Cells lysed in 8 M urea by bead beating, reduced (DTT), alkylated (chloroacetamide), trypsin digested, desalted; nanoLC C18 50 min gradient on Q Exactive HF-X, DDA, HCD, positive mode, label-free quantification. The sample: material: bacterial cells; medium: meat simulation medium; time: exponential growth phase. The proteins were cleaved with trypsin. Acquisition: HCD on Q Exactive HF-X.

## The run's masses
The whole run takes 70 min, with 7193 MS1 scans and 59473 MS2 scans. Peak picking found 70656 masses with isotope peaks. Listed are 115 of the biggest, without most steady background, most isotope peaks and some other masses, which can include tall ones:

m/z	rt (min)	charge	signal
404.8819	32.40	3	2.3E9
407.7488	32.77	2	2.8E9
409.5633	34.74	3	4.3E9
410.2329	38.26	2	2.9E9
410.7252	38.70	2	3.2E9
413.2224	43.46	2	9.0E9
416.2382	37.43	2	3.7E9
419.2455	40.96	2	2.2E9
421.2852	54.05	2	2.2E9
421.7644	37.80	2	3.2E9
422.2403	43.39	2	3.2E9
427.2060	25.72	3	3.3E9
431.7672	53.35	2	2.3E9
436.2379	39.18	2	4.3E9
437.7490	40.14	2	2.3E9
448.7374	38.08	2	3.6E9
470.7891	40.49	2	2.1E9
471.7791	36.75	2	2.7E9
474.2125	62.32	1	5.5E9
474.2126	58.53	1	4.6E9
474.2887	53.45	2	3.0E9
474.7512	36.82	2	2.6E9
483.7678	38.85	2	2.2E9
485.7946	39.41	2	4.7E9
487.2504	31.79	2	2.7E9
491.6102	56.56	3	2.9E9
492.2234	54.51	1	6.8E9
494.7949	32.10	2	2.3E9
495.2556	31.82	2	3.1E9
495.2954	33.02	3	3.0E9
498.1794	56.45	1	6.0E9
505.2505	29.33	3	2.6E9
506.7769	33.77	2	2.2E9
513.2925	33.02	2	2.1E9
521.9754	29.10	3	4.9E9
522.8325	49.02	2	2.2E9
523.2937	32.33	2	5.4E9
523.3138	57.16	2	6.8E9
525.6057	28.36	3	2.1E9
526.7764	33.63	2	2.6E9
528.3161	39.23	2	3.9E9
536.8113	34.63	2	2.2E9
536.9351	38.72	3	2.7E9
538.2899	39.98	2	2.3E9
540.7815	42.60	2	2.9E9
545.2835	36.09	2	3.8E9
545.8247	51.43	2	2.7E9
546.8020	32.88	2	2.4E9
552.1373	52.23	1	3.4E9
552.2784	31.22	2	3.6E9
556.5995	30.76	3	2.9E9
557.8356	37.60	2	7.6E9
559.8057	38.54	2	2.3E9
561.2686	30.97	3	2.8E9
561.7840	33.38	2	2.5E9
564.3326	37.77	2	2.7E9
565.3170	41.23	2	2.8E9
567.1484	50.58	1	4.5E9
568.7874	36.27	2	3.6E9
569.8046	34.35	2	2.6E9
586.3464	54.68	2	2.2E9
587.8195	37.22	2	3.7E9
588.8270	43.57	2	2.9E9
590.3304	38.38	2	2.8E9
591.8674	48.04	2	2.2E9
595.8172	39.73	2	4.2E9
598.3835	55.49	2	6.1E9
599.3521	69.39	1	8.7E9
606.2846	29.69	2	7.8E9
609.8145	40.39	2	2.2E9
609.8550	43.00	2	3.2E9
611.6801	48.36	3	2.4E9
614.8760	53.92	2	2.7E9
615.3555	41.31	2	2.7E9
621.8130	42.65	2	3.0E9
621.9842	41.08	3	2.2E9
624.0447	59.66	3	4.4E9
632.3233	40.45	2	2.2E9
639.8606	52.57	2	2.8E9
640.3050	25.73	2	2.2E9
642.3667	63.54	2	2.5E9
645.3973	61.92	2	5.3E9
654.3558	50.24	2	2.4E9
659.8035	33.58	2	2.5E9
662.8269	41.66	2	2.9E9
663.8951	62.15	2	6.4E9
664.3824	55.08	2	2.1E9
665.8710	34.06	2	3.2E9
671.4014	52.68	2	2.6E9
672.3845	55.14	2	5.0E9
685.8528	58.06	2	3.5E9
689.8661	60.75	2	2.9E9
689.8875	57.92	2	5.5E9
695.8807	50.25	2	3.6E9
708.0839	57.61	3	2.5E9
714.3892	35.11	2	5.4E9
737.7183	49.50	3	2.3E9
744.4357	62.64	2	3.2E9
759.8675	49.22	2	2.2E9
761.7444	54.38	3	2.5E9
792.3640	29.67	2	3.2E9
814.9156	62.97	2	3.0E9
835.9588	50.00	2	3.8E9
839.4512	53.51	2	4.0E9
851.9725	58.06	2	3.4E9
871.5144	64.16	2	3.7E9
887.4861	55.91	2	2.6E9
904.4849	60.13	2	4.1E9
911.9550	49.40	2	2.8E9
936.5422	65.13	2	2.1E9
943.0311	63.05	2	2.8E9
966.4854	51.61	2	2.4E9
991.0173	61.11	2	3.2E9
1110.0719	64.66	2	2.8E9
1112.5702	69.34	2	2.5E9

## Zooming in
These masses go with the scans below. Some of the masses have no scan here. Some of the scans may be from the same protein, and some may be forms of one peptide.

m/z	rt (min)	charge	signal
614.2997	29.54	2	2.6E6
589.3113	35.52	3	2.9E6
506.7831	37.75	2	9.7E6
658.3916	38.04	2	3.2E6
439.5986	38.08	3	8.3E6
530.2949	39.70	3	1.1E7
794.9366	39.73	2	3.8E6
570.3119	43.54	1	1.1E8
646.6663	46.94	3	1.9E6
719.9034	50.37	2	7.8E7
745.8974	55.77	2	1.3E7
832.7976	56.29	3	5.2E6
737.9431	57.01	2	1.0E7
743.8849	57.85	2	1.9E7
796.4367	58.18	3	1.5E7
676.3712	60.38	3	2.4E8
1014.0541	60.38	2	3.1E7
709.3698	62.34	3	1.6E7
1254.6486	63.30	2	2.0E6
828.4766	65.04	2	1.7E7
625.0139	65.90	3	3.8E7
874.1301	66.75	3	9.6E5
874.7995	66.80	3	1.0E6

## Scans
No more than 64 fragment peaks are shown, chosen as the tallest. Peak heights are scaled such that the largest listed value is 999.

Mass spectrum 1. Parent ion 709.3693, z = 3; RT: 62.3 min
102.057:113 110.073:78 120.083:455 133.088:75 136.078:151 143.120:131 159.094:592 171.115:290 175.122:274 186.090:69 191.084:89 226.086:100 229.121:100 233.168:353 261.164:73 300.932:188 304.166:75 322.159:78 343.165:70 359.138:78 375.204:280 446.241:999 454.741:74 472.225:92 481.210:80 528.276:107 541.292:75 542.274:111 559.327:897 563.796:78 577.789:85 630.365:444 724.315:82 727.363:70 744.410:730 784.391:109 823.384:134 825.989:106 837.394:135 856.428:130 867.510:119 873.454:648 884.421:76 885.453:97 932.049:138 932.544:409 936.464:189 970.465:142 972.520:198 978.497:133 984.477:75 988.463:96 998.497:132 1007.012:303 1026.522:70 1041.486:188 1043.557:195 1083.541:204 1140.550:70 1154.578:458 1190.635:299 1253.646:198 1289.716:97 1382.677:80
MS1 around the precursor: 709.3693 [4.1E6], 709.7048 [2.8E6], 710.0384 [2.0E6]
Ions assigned: y1 175.122 | y2 304.166 | y3 375.204 | y4 446.241 | y5 559.327 | y6 630.365 | y7 744.410 | y8 873.454 | y9 972.520 | y10 1043.557 | y11 1190.635 | y16^2 885.453 | y17^2 978.497 | y18^2 1007.012 | b2 171.115 | b4 472.225 | b7 837.394 | b8 936.464 | b9 1083.541 | b9^2 542.274 | b10 1154.578 | b10^2 577.789 | b11 1253.646 | b14^2 784.391 | y8-NH3 856.428 | y18-NH3^2 998.497 | a2 143.120 | NA internal 186.090 | DL internal 229.121 | VEN internal 343.165 | GWD internal 359.138 | DLDH internal 481.210 | imm(E) 102.057 | imm(H) 110.073 | imm(F) 120.083 | imm(W) 159.094
Putative peptide: IGWDLDHVFAVENALAAER - 99%

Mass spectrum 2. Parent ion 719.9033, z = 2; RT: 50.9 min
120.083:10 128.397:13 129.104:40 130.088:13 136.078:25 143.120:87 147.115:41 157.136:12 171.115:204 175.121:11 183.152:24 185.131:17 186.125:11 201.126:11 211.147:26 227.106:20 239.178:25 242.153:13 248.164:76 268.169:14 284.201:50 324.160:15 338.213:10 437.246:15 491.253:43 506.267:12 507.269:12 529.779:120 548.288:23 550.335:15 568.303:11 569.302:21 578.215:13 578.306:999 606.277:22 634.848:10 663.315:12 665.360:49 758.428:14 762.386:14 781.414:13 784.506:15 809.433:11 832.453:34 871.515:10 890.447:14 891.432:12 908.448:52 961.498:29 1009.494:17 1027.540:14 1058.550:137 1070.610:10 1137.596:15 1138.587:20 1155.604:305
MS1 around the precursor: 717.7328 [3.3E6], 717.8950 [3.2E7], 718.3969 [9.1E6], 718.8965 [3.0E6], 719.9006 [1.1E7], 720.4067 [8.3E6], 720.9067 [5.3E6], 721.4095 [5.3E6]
Ions assigned: y1 147.115 | y2 248.164 | y4 491.253 | y5 606.277 | y7 832.453 | y8 961.498 | y9 1058.550 | y9^2 529.779 | y10 1155.604 | y10^2 578.306 | y11^2 634.848 | b2 171.115 | b3 284.201 | y1-H2O 129.104 | y1-NH3 130.088 | y10-H2O 1137.596 | y10-NH3 1138.587 | y10-H2O^2 569.302 | a2 143.120 | IP-CO internal 183.152 | IP internal 211.147 | PE internal 227.106 | PPE internal 324.160 | IPPE internal 437.246 | PPELL internal 550.335 | PELLD internal 568.303 | PPELLD internal 665.360
Putative peptide: AVIPPELLDNETK - 99%

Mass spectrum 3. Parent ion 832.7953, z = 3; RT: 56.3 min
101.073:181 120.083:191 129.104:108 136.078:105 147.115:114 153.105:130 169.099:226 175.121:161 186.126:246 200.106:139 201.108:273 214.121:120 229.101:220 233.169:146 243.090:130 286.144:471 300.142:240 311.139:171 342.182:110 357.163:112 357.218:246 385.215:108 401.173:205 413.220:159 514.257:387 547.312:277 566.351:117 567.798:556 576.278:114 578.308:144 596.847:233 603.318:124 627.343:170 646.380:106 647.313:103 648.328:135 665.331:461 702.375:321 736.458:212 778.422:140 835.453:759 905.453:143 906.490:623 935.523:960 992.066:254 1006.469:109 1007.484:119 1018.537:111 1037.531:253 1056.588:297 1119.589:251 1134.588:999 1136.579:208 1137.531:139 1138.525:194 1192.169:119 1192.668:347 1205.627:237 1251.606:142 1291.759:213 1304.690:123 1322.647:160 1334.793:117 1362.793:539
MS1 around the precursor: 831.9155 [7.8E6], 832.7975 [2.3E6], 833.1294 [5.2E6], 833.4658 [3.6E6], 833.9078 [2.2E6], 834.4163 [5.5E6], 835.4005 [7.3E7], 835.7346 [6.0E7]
Ions assigned: y1 175.121 | y5 578.308 | y8 835.453 | y9 906.490 | y10 1037.531 | y11 1134.588 | y11^2 567.798 | y12 1205.627 | y12^2 603.318 | y13 1304.690 | y18^2 935.523 | y19^2 992.066 | y20^2 1056.588 | b3 286.144 | b4 385.215 | b5 514.257 | b6 627.343 | b10^2 547.312 | b11^2 596.847 | b12 1291.759 | b12^2 646.380 | b13 1362.793 | b2-H2O 153.105 | a4 357.218 | a13 1334.793 | AP internal 169.099 | PM-CO internal 201.108 | PM internal 229.101 | APM internal 300.142 | PMAG internal 357.163 | GDVE internal 401.173 | PNRVV internal 566.351 | imm(F) 120.083
Putative peptide: IGDVEIPNRVVVAPMAGISNAAFR - 99%

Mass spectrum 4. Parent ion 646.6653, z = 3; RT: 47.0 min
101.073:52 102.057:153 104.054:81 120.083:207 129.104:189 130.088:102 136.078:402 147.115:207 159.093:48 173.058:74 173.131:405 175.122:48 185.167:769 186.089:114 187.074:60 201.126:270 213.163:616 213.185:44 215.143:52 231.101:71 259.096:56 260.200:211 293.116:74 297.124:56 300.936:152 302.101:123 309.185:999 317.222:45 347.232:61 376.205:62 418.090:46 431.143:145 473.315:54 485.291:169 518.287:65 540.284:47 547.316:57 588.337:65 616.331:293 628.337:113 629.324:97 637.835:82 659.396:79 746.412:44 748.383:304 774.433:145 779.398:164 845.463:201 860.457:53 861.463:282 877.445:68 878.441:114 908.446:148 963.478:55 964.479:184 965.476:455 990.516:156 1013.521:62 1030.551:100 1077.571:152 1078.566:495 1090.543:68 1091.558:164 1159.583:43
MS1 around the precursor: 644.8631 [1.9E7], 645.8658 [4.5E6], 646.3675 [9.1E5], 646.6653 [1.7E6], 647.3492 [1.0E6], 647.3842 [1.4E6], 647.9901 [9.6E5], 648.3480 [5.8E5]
Ions assigned: y1 147.115 | y2 260.200 | y4 473.315 | y5 659.396 | y6 774.433 | y7 845.463 | y9 1030.551 | y10 1159.583 | b4 485.291 | b5 616.331 | b6 779.398 | b7 908.446 | y1-H2O 129.104 | y1-NH3 130.088 | y9-NH3 1013.521 | a5 588.337 | imm(Q) 101.073 | imm(E) 102.057 | imm(M) 104.054 | imm(Y) 136.078 | imm(W) 159.093
Putative peptide: TRVQMYEGQADWNVLK - 99%

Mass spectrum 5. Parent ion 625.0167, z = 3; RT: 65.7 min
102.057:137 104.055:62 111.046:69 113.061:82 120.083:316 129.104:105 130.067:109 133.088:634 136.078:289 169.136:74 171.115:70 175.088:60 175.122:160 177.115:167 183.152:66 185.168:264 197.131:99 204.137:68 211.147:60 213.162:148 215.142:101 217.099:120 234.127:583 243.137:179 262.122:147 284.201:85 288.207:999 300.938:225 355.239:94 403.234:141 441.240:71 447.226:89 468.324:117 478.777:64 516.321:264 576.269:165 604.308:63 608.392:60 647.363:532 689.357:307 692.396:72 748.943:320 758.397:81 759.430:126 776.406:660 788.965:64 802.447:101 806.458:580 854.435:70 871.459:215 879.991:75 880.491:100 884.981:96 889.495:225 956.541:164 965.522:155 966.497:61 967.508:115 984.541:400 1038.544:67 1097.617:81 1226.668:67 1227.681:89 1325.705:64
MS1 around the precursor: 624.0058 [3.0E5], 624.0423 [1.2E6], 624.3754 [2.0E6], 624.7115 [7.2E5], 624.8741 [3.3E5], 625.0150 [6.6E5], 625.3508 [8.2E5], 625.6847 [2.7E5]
Ions assigned: y1 175.122 | y2 288.207 | y3 403.234 | y4 516.321 | y5 647.363 | y6 776.406 | y7 889.495 | y11 1227.681 | y12^2 692.396 | y13^2 748.943 | y14^2 806.458 | y15^2 879.991 | b2 262.122 | b8 871.459 | b9 984.541 | b10 1097.617 | b11 1226.668 | y6-H2O 758.397 | b8-NH3 854.435 | b9-NH3 967.508 | a2 234.127 | a9 956.541 | GI internal 171.115 | IE-CO internal 215.142 | IE internal 243.137 | GII internal 284.201 | AGII internal 355.239 | imm(E) 102.057 | imm(M) 104.055 | imm(F) 120.083 | y15^2+i 880.491
Putative peptide: NFDLRPAGIIEMLDLR - 99%

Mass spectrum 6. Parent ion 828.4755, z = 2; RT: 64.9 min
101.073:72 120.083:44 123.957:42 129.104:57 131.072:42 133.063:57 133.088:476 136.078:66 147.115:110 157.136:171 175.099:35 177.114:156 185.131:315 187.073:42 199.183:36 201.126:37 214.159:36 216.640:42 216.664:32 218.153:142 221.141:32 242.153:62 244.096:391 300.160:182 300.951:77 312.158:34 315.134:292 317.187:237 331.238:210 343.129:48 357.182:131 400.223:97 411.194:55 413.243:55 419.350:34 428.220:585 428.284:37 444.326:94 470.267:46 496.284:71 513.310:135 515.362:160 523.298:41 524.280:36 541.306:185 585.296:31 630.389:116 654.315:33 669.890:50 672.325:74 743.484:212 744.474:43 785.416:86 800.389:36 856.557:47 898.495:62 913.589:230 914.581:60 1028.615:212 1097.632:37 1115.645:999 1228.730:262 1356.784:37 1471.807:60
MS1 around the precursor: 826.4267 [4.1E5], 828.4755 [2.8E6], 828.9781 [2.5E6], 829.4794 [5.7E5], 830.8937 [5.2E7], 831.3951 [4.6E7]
Ions assigned: y1 147.115 | y2 218.153 | y3 331.238 | y4 444.326 | y5 515.362 | y6 630.389 | y7 743.484 | y8 856.557 | y9 913.589 | y10 1028.615 | y11 1115.645 | y12 1228.730 | y13 1356.784 | y14 1471.807 | b2 185.131 | b3 300.160 | b4 428.220 | b5 541.306 | b8 800.389 | y1-H2O 129.104 | y2-NH3 201.126 | y11-H2O 1097.632 | y13-H2O^2 669.890 | b4-NH3 411.194 | b5-H2O 523.298 | b5-NH3 524.280 | a2 157.136 | a4 400.223 | a5 513.310 | AD internal 187.073 | QI-CO internal 214.159 | QI internal 242.153 | DQ internal 244.096 | ADQ internal 315.134 | DQI internal 357.182 | ILDA internal 413.243 | imm(Q) 101.073
Putative peptide: IADQISDGILDAILAK - 99%

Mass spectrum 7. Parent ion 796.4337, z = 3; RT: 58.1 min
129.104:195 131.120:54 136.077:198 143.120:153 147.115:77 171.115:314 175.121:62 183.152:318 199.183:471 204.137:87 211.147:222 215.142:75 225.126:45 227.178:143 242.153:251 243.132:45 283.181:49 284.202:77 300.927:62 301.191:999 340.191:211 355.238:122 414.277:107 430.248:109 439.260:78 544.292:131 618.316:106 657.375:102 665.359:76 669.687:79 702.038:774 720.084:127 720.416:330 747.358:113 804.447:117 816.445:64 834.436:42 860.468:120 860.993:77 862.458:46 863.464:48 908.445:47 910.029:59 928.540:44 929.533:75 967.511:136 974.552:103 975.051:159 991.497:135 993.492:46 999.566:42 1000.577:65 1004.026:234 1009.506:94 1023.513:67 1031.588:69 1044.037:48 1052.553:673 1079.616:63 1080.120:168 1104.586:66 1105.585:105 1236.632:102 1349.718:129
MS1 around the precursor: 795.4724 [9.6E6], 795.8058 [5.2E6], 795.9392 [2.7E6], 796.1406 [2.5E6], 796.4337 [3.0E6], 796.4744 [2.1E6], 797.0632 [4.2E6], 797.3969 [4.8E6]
Against scan 2, this peptide measures about 948.49 Da heavier. The peaks in common include that scan's b2 and b3. Shifted by that mass, divided by the ion's charge: that scan's y9^2 to 1004.026 (y17^2 here), y10^2 to 1052.553 (y18^2 here).
Ions assigned: y1 175.121 | y4 430.248 | y5 544.292 | y6 657.375 | y7 804.447 | y8 967.511 | y14^2 834.436 | y17^2 1004.026 | y18^2 1052.553 | y18^3 702.038 | b2 171.115 | b3 284.202 | y18-NH3^2 1044.037 | a2 143.120 | PEL internal 340.191 | PPELLD internal 665.359 | imm(Y) 136.077
Putative peptide: AVIPPELLDNETKYFINPTGR - 99%
Probably co-isolated: LQLMIESQLEMVR, charge 2, m/z 795.43; its peaks: b2 242.153 | b3 355.238 | y7 862.458 | y8 991.497 | y9 1104.586

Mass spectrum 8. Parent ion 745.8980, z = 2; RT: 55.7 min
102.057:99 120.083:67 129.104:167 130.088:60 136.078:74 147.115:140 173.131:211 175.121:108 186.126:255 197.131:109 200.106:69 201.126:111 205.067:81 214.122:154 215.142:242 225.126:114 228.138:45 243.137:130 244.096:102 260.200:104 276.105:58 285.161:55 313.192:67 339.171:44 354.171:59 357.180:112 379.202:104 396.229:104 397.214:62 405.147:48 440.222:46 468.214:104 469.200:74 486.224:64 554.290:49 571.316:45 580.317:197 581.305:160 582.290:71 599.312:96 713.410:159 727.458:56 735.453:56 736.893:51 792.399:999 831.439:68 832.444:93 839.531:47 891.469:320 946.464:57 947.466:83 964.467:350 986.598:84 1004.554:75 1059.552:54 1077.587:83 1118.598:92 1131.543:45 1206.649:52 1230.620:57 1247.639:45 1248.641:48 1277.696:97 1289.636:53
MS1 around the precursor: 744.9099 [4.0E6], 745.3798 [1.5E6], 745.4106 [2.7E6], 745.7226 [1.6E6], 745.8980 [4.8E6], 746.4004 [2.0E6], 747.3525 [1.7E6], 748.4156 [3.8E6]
Ions assigned: y1 175.121 | y4 580.317 | y6 792.399 | y7 891.469 | y8 1004.554 | y9 1118.598 | y10 1247.639 | b2 243.137 | b4 486.224 | b5 599.312 | y10-NH3 1230.620 | b2-H2O 225.126 | b3-H2O 354.171 | b4-H2O 468.214 | b4-NH3 469.200 | b5-H2O 581.305 | b5-NH3 582.290 | a1 102.057 | a2 215.142 | a5 571.316 | VP internal 197.131 | NL internal 228.138 | EN internal 244.096 | LEN-H2O internal 339.171 | LEN internal 357.180 | imm(Y) 136.078 | y10+i 1248.641
Putative peptide: ELENLVPDYLER with an M+1 precursor - 90%

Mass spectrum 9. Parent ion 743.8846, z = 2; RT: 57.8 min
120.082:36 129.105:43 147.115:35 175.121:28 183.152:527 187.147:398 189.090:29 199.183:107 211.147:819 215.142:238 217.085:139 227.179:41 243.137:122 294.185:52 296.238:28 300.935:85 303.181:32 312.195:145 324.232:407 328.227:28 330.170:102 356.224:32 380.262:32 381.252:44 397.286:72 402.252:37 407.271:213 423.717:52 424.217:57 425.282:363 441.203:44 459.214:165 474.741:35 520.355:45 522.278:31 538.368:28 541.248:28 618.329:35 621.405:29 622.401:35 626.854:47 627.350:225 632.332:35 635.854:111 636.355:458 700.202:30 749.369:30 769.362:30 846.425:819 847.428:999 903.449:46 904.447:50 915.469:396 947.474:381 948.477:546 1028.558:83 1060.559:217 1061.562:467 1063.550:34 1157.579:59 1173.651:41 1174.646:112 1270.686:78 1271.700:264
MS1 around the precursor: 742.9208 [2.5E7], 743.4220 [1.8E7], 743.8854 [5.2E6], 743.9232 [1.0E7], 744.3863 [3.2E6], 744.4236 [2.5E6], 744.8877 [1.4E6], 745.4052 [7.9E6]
Ions assigned: y1 147.115 | y5 632.332 | y7 915.469 | y8 1028.558 | y10 1270.686 | b2 217.085 | b3 330.170 | b4 459.214 | y1-H2O 129.105 | b4-H2O 441.203 | a2 189.090
Putative peptide: TDIELPWEQLDK - 90%
Probably co-isolated: TLPLLTPMSEVAGR, charge 2, m/z 742.92; its peaks: y1 175.121 | b2 215.142 | y3 303.181 | b3 312.195 | y4 402.252 | b4 425.282 | b5 538.368 | y6 618.329 | y7 749.369 | y8 846.425 | y9 947.474 | y10 1060.559 | y11 1173.651

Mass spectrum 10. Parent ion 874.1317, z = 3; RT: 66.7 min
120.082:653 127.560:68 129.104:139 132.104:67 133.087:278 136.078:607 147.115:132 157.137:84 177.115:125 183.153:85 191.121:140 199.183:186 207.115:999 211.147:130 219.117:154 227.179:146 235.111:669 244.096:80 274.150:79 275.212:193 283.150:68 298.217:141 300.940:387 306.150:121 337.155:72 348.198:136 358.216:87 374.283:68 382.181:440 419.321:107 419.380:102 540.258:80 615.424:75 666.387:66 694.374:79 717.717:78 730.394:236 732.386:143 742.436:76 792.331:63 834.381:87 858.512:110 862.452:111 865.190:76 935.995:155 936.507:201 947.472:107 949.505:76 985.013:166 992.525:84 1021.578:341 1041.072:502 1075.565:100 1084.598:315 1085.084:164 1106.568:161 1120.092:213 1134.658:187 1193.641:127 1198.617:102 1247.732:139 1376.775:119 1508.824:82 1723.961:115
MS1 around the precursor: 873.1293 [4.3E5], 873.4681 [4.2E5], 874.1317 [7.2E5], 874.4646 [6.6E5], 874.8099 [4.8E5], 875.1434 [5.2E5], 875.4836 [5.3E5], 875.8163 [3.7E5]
Ions assigned: y1 147.115 | y2 275.212 | y3 374.283 | y5 615.424 | y7 858.512 | y8 1021.578 | y9 1134.658 | y10 1247.732 | y11 1376.775 | y14^2 862.452 | y15^2 935.995 | y16^2 992.525 | y17^2 1041.072 | y18^2 1084.598 | y19^2 1120.092 | y20^2 1193.641 | b2 235.111 | b3 382.181 | b5 540.258 | y1-H2O 129.104 | y18-H2O^2 1075.565 | b7-H2O 732.386 | a2 207.115 | PL-CO internal 183.153 | FA-CO internal 191.121 | LL-CO internal 199.183 | PL internal 211.147 | FA internal 219.117 | LL internal 227.179 | NE internal 244.096 | FAS internal 306.150 | LFS internal 348.198 | PLF internal 358.216 | imm(F) 120.082 | imm(Y) 136.078
Putative peptide: AYFASPLFSEMELLYNEQLVKK - 99%

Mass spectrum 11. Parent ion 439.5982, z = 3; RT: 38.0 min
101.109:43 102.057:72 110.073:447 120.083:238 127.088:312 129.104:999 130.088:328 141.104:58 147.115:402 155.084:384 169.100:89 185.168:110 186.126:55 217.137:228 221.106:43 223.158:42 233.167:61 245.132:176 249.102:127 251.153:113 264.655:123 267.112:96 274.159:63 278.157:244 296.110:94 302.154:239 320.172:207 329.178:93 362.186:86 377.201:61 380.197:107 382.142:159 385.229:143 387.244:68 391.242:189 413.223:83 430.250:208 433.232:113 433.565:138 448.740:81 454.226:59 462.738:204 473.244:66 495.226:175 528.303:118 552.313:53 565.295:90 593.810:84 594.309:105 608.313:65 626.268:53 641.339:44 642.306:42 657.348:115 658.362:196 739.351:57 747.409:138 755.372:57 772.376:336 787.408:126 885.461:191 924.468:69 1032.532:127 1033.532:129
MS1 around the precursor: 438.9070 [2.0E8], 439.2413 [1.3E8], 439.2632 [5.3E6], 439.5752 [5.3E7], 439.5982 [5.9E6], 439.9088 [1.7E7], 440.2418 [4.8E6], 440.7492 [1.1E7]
Ions assigned: y7 747.409 | y10^2 552.313 | a2 185.168 | imm(K) 101.109
Putative peptide: LVDLKGETIATR with an M+1 precursor - 45%

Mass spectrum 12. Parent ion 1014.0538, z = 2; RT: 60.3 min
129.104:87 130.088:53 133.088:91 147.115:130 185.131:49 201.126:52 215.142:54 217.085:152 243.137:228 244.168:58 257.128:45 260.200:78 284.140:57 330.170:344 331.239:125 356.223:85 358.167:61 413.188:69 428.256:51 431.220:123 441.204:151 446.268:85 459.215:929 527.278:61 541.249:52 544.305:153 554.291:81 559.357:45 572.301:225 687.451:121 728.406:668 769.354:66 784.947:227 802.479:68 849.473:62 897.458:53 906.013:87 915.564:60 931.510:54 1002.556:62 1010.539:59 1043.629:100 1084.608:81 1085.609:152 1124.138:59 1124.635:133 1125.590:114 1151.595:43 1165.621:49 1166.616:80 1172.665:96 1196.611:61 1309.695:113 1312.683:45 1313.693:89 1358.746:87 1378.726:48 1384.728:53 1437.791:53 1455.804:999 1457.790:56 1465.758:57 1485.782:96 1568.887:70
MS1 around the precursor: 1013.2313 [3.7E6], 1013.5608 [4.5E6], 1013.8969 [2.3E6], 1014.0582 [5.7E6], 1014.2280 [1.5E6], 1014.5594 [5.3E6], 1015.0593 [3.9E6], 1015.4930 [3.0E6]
Compared with scan 9, the neutral mass is about 540.34 Da heavier. The peaks in common include that scan's b2, b3, b4 and y1. Moved by the same mass: scan 9's y5 to 1172.665 (y10 here), y7 to 1455.804 (y12 here), y8 to 1568.887 (y13 here).
Ions assigned: y1 147.115 | y2 260.200 | y3 331.239 | y4 446.268 | y5 559.357 | y6 687.451 | y7 802.479 | y8 915.564 | y9 1043.629 | y10 1172.665 | y11 1358.746 | y12 1455.804 | y12^2 728.406 | y13 1568.887 | y13^2 784.947 | y14^2 849.473 | y15^2 906.013 | b2 217.085 | b3 330.170 | b4 459.215 | b5 572.301 | y1-H2O 129.104 | y1-NH3 130.088 | y4-H2O 428.256 | y12-H2O 1437.791 | b4-H2O 441.204 | b5-H2O 554.291 | a4 431.220 | a5 544.305 | AL internal 185.131 | IE-CO internal 215.142 | IE internal 243.137 | IEL internal 356.223 | DIE internal 358.167 | PWE internal 413.188 | PWEQ internal 541.249
Putative peptide: TDIELPWEQLDKIDALK - 99%

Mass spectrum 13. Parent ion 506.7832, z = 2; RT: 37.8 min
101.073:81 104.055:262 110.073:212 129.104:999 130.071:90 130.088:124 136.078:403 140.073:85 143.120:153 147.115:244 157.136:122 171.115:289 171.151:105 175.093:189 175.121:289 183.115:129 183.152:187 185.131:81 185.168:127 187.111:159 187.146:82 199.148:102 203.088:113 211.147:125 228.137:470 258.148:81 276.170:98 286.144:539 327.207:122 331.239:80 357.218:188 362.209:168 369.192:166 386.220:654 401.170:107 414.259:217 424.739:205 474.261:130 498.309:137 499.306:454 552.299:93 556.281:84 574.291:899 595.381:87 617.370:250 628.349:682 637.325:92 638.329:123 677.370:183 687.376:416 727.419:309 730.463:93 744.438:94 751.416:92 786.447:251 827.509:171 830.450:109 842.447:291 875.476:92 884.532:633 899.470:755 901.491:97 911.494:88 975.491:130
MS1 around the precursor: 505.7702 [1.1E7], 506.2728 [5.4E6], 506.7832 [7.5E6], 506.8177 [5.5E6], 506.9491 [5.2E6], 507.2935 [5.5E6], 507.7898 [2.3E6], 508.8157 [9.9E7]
Ions assigned: y1 175.121 | y3 386.220 | y4 499.306 | y5 628.349 | y6 727.419 | y7 842.447 | y8 899.470 | b2 171.115 | b3 286.144 | y3-NH3 369.192 | a2 143.120 | a3 258.148 | GDVE internal 401.170
Putative peptide: IGDVEIPNR - 99%

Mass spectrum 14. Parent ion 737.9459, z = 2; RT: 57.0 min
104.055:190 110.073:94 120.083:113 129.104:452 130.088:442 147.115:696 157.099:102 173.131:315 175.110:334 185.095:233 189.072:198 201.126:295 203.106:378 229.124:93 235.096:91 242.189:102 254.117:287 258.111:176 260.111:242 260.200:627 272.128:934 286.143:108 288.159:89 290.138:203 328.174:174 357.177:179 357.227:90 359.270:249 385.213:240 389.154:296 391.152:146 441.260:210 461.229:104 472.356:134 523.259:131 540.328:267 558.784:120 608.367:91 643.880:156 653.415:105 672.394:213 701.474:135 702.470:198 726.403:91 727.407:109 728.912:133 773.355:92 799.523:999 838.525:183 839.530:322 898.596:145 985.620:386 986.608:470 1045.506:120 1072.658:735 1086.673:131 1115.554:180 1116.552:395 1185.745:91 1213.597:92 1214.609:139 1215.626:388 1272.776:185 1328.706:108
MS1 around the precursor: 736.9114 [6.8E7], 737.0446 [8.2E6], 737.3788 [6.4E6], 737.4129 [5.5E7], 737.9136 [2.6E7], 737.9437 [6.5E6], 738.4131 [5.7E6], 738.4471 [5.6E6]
Ions assigned: y1 147.115 | y2 260.200 | y3 359.270 | y4 472.356 | y6 702.470 | y7 799.523 | y8 898.596 | y9 985.620 | y10 1072.658 | y11 1185.745 | y12 1272.776 | b2 203.106 | b3 290.138 | y1-H2O 129.104 | y1-NH3 130.088 | y2-H2O 242.189 | b2-H2O 185.095 | b3-H2O 272.128 | b4-H2O 385.213 | a2 175.110 | SI-CO internal 173.131 | SI internal 201.126 | SIS internal 288.159 | VPM internal 328.174 | PMVI internal 441.260 | PMVIV internal 540.328 | PMVIVI internal 653.415 | imm(M) 104.055
Putative peptide: TTSISSVPMVIVIK - 90%

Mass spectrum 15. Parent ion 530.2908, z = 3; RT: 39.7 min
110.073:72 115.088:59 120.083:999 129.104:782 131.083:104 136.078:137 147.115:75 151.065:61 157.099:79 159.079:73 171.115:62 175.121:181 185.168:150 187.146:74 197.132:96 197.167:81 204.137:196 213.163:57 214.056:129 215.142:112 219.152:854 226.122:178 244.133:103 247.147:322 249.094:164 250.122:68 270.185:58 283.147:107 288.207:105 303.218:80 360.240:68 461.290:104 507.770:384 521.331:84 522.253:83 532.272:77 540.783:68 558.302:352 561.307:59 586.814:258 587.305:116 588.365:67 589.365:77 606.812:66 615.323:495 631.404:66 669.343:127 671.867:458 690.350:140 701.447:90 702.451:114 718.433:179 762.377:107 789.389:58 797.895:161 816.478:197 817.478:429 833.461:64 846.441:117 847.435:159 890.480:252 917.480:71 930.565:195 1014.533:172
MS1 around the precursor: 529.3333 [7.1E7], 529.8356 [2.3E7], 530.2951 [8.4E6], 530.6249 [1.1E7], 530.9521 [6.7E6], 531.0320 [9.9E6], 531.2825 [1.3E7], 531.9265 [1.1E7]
Ions assigned: y1 147.115 | y2 303.218 | y3 360.240 | y4 461.290 | y7 718.433 | y8 833.461 | y9 890.480 | y11^2 558.302 | y12^2 586.814 | y13^2 615.323 | y14^2 671.867 | b2 247.147 | y1-H2O 129.104 | y13-NH3^2 606.812 | a2 219.152 | TG-CO internal 131.083 | TG internal 159.079 | IG internal 171.115 | VI-CO internal 185.168 | LT-CO internal 187.146 | LT-H2O internal 197.132 | VI internal 213.163 | LT internal 215.142 | PQ internal 226.122 | VIG internal 270.185 | imm(F) 120.083
Putative peptide: FVIGGPQGDSGLTGRK - 90%
Probably co-isolated: TM[Oxidation]ITLPAGVEEEKR, charge 3, m/z 530.62; its peaks: y1 175.121 | b2 249.094 | y4 561.307 | y5 690.350 | y7 846.441 | y8 917.480 | y9 1014.533

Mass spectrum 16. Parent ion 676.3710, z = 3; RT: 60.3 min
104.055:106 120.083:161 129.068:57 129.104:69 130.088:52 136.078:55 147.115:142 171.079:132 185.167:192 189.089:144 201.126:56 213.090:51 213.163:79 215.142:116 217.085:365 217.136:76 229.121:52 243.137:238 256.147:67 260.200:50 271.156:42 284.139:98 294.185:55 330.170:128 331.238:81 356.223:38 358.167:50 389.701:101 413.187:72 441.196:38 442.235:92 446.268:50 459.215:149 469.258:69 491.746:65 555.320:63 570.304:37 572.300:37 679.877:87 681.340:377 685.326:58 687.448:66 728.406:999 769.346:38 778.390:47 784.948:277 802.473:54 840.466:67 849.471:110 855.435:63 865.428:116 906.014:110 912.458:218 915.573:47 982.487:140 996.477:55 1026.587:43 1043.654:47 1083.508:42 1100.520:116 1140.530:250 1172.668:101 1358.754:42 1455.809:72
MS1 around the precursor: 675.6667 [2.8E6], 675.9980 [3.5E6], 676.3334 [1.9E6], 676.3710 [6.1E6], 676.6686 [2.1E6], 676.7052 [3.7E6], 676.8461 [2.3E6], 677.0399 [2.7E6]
The same neutral mass as scan 12, at another charge and at about the same time. The peaks in common include that scan's y7, y10, y11, y12, y12^2, y13^2, y14^2 and y15^2.
Ions assigned: y1 147.115 | y2 260.200 | y3 331.238 | y4 446.268 | y6 687.448 | y7 802.473 | y10 1172.668 | y11 1358.754 | y11^2 679.877 | y12 1455.809 | y12^2 728.406 | y13^2 784.948 | y14^2 849.471 | y15^2 906.014 | b2 217.085 | b3 330.170 | b4 459.215 | b5 572.300 | b7 855.435 | y1-H2O 129.104 | y1-NH3 130.088 | y9-NH3 1026.587 | y14-H2O^2 840.466 | a2 189.089 | DI-CO internal 201.126 | IE-CO internal 215.142 | DI internal 229.121 | IE internal 243.137 | IEL internal 356.223 | DIE internal 358.167 | PWE internal 413.187
Putative peptide: TDIELPWEQLDKIDALK - 99%

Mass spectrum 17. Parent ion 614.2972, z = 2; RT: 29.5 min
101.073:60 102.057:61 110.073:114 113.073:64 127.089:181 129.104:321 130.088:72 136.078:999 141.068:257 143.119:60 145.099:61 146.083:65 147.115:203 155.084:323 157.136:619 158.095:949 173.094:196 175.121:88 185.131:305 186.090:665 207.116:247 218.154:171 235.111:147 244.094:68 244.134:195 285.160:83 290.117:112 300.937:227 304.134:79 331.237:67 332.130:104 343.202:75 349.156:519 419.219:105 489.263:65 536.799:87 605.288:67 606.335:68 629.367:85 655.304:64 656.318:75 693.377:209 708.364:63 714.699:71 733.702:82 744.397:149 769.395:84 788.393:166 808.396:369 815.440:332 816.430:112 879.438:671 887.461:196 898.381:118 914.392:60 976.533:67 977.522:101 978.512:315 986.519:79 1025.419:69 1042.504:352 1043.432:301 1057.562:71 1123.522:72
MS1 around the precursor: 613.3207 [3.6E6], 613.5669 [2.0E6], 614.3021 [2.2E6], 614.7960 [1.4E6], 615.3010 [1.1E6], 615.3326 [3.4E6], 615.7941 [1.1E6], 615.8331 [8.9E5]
Ions assigned: y1 147.115 | y2 218.154 | y3 331.237 | y5 606.335 | y6 693.377 | y7 808.396 | y8 879.438 | y9 1042.504 | b2 186.090 | b3 349.156 | y1-H2O 129.104 | y1-NH3 130.088 | y6-CH4SO 629.367 | y7-CH4SO 744.397 | y8-CH4SO 815.440 | b3-NH3 332.130 | a2 158.095 | precursor-H2O^2 605.288 | IA-CO internal 157.136 | IA internal 185.131 | AY-CO internal 207.116 | AY internal 235.111 | imm(Q) 101.073 | imm(Y) 136.078
Putative peptide: NAYADSM[Oxidation]QIAK - 99%

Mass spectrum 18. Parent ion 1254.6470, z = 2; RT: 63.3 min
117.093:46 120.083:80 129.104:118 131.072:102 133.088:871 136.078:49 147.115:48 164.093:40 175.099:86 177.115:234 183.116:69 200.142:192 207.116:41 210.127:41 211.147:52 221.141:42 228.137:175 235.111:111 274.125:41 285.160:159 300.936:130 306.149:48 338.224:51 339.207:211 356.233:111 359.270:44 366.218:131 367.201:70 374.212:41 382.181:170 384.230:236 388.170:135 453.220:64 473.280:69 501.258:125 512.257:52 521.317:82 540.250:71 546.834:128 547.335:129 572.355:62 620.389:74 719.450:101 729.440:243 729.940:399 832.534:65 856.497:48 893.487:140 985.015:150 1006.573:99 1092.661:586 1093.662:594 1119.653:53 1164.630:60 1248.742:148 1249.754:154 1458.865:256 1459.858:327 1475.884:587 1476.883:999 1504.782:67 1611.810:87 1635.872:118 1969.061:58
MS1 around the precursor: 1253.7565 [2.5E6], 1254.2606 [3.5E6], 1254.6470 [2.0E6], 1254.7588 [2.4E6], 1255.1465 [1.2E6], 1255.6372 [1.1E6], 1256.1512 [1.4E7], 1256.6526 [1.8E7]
Compared with scan 10, the neutral mass is about 112.09 Da lighter. Recurring here: scan 10's b2, b3, b5 and y1. Shifted by that mass, divided by the ion's charge: scan 10's y17^2 to 985.015 (y16^2 here).
Ions assigned: y1 147.115 | y3 359.270 | y7 893.487 | y8 1006.573 | y9 1119.653 | y13 1611.810 | y16^2 985.015 | b2 235.111 | b3 382.181 | b4 453.220 | b5 540.250 | y1-H2O 129.104 | a2 207.116 | a5 512.257 | imm(F) 120.083 | imm(Y) 136.078
Putative peptide: AYFASPLFSEM[Oxidation]ELLYNEQLVK - 90%

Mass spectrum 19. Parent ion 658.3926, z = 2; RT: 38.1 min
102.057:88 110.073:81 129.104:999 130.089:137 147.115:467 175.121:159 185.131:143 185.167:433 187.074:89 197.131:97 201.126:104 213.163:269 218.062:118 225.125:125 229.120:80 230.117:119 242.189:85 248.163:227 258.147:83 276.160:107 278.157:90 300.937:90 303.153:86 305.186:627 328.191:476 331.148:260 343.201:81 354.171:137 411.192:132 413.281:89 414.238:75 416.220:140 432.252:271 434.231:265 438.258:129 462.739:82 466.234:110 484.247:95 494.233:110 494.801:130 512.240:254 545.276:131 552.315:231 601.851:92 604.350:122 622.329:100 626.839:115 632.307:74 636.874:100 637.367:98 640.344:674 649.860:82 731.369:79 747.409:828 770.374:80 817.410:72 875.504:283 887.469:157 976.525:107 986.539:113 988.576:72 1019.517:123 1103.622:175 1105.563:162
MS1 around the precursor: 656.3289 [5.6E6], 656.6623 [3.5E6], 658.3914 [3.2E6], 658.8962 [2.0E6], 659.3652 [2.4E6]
Ions assigned: y1 175.121 | y7 747.409 | y8 875.504 | y8^2 438.258 | y9^2 494.801 | y10 1103.622 | y10^2 552.315 | y11^2 601.851 | b2 213.163 | b3 328.191 | b6-NH3^2 305.186 | a2 185.167 | DLKG internal 414.238 | KGET internal 416.220 | imm(E) 102.057
Putative peptide: LVDLKGETIATR - 99%

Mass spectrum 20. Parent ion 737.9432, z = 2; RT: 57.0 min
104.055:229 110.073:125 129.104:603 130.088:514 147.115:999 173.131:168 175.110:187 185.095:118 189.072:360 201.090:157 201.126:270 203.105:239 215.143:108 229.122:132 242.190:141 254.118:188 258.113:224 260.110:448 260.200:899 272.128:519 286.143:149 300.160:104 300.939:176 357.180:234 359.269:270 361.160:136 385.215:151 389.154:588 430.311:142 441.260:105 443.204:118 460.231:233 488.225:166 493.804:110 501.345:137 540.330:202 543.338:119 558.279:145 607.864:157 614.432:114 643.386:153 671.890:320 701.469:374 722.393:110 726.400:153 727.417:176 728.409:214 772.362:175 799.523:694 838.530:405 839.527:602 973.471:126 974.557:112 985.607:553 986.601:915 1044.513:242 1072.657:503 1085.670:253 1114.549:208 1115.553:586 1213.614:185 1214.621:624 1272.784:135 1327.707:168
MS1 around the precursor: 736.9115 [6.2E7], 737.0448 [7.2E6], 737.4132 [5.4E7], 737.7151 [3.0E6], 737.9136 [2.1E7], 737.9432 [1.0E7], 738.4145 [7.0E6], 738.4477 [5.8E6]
Same precursor as scan 14 and at about the same time. The peaks in common include that scan's b2, y1, y2, y3, y7, y10 and y12.
Ions assigned: y1 147.115 | y2 260.200 | y3 359.269 | y7 799.523 | y10 1072.657 | y12 1272.784 | b2 203.105 | y1-H2O 129.104 | y1-NH3 130.088 | y2-H2O 242.190 | b2-H2O 185.095 | b3-H2O 272.128 | b4-H2O 385.215 | a2 175.110 | PMVI internal 441.260 | PMVIV internal 540.330 | imm(M) 104.055
Putative peptide: TTSISSVPMVIVIK - 99%
Probably co-isolated: MGAEVFHSLAAVLK, charge 2, m/z 736.91; its peaks: b2 189.072 | b3 260.110 | b4 389.154 | y4 430.311 | b5 488.225 | y5 501.345 | y6 614.432 | y7 701.469 | y8 838.530 | b11 1114.549 | b12 1213.614

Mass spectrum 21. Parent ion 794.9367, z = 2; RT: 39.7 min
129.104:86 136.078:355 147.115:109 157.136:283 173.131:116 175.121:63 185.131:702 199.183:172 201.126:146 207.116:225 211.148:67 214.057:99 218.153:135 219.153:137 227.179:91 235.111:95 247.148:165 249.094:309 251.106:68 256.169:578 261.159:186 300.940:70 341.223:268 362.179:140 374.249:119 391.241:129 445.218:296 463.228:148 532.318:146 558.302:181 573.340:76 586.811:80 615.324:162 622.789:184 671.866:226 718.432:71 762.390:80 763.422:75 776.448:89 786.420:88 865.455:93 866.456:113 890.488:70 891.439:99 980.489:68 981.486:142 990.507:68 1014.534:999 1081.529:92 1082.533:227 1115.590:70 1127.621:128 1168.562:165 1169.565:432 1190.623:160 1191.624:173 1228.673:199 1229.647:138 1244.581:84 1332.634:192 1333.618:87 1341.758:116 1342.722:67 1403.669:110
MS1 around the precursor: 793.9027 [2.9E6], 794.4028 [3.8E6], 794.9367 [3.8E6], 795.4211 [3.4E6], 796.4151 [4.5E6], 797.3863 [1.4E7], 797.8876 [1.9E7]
The same neutral mass as scan 15, in a different charge state and at about the same time. Shared peaks include scan 15's b2, y1, y7, y9, y11^2, y12^2, y13^2 and y14^2.
Ions assigned: y1 147.115 | y7 718.432 | y9 890.488 | y11 1115.590 | y11^2 558.302 | y12^2 586.811 | y13 1229.647 | y13^2 615.324 | y14 1342.722 | y14^2 671.866 | b2 247.148 | y1-H2O 129.104 | a2 219.153 | precursor-NH3^2 786.420
Putative peptide: FVIGGPQGDSGLTGRK - 90%
Probably co-isolated: LAAYSTDYENQIAK, charge 2, m/z 793.90; its peaks: b2 185.131 | y2 218.153 | b3 256.169 | y5 573.340 | y7 865.455 | y9 1081.529 | y10 1168.562

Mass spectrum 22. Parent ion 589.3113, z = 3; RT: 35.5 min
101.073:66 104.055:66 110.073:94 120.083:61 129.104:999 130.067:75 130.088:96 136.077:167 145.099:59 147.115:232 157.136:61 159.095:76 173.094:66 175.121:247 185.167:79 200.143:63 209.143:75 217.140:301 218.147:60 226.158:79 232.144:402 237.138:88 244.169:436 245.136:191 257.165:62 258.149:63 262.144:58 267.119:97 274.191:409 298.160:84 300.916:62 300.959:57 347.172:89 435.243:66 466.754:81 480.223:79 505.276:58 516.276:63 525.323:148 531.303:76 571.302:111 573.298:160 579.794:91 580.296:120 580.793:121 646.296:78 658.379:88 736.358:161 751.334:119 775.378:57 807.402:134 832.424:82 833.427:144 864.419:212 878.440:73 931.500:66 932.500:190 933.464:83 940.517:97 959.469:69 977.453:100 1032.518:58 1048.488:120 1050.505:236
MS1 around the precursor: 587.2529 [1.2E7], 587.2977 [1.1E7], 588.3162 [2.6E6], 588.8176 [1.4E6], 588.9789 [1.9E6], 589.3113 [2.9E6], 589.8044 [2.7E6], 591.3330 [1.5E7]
Ions assigned: y1 175.121 | y2 232.144 | y4 516.276 | y5 573.298 | y6 736.358 | y7 807.402 | y8 878.440 | b5 658.379 | b2-NH3 237.138 | b7-H2O^2 435.243 | b8-H2O 940.517 | imm(Q) 101.073 | imm(H) 110.073 | imm(F) 120.083 | imm(Y) 136.077
Putative peptide: RPIYQQTAAYGHFGR with an M+1 precursor - 99%

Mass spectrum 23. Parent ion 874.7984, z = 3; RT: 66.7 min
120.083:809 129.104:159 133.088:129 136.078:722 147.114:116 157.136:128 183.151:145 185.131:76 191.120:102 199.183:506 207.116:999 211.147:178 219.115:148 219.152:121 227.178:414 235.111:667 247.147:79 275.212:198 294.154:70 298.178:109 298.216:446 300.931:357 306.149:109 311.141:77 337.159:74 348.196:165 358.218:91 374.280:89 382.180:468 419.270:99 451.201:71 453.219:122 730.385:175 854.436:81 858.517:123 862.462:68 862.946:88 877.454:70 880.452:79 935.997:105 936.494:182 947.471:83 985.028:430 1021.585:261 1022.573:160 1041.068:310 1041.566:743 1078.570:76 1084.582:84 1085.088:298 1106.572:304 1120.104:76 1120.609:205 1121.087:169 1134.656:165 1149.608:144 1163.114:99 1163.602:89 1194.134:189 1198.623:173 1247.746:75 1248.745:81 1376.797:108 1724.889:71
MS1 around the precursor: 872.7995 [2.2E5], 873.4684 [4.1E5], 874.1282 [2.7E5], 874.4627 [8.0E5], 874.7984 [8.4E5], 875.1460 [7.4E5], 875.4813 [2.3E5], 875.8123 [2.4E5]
Ions assigned: y1 147.114 | y2 275.212 | y3 374.280 | y7 858.517 | y8 1021.585 | y9 1134.656 | y10 1247.746 | y11 1376.797 | y14^2 862.462 | y15^2 935.997 | y17^2 1041.068 | y18^2 1084.582 | y19^2 1120.104 | b2 235.111 | b3 382.180 | b4 453.219 | y1-H2O 129.104 | a2 207.116 | PL-CO internal 183.151 | FA-CO internal 191.120 | LL-CO internal 199.183 | PL internal 211.147 | FA internal 219.115 | LL internal 227.178 | SPL internal 298.178 | FAS internal 306.149 | YF internal 311.141 | LFS internal 348.196 | PLF internal 358.218 | imm(F) 120.083 | imm(Y) 136.078 | y15^2+i 936.494 | y17^2+i 1041.566 | y18^2+i 1085.088 | y19^2+i 1120.609 | y10+i 1248.745
Putative peptide: AYFASPLFSEMELLYNEQLVKK with an M+2 precursor - 99%

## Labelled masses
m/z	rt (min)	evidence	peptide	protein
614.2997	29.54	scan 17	NAYADSM[Oxidation]QIAK	Nucleoside 2-deoxyribosyltransferase (A0A7Z8G4I3)
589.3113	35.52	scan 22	RPIYQQTAAYGHFGR with an M+1 precursor	metK
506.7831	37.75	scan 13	IGDVEIPNR	tRNA-dihydrouridine synthase (A0A2R8A3F0)
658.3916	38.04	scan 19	LVDLKGETIATR	tRNA-dihydrouridine synthase (A0A2R8A3F0)
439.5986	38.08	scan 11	LVDLKGETIATR with an M+1 precursor (only a guess)	tRNA-dihydrouridine synthase (A0A2R8A3F0), if the peptide is right
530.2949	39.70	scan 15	FVIGGPQGDSGLTGRK	metK
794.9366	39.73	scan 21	FVIGGPQGDSGLTGRK	metK
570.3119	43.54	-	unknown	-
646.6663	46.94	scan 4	TRVQMYEGQADWNVLK	tRNA-dihydrouridine synthase (A0A2R8A3F0)
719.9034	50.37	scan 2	AVIPPELLDNETK	metK
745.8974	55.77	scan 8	ELENLVPDYLER with an M+1 precursor	arcA
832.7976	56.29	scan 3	IGDVEIPNRVVVAPMAGISNAAFR	tRNA-dihydrouridine synthase (A0A2R8A3F0)
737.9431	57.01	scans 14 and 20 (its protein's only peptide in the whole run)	TTSISSVPMVIVIK	Thioredoxin (A0A7Z8D1K9) (rests on one peptide)
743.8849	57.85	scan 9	TDIELPWEQLDK	metK
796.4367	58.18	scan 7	AVIPPELLDNETKYFINPTGR	metK
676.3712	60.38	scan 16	TDIELPWEQLDKIDALK	metK
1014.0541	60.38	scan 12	TDIELPWEQLDKIDALK	metK
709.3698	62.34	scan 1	IGWDLDHVFAVENALAAER	tRNA-dihydrouridine synthase (A0A2R8A3F0)
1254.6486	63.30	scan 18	AYFASPLFSEM[Oxidation]ELLYNEQLVK	Nucleoside 2-deoxyribosyltransferase (A0A7Z8G4I3)
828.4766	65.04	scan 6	IADQISDGILDAILAK	metK
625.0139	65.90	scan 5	NFDLRPAGIIEMLDLR	metK
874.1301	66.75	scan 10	AYFASPLFSEMELLYNEQLVKK	Nucleoside 2-deoxyribosyltransferase (A0A7Z8G4I3)
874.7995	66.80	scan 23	AYFASPLFSEMELLYNEQLVKK with an M+2 precursor	Nucleoside 2-deoxyribosyltransferase (A0A7Z8G4I3)

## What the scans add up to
- Scans 1, 3, 4, 13 and 19: 5 peptides of tRNA-dihydrouridine synthase (CKN69_09300, A0A2R8A3F0). These scans cover residues 4-27, 144-162, 174-189 and 268-279 of its 331 residues. Scan 11 may belong here too.
- Scans 2, 5, 6, 7, 9, 12, 15, 16, 21 and 22: 8 peptides of S-adenosylmethionine synthase (metK, A0AAW8RH45). These scans cover residues 20-35, 221-257 and 344-391 of its 396 residues.
- Scans 10, 17, 18 and 23: 3 peptides of Nucleoside 2-deoxyribosyltransferase (CKN69_07070, A0A7Z8G4I3). These scans cover residues 5-26 and 49-59 of its 158 residues.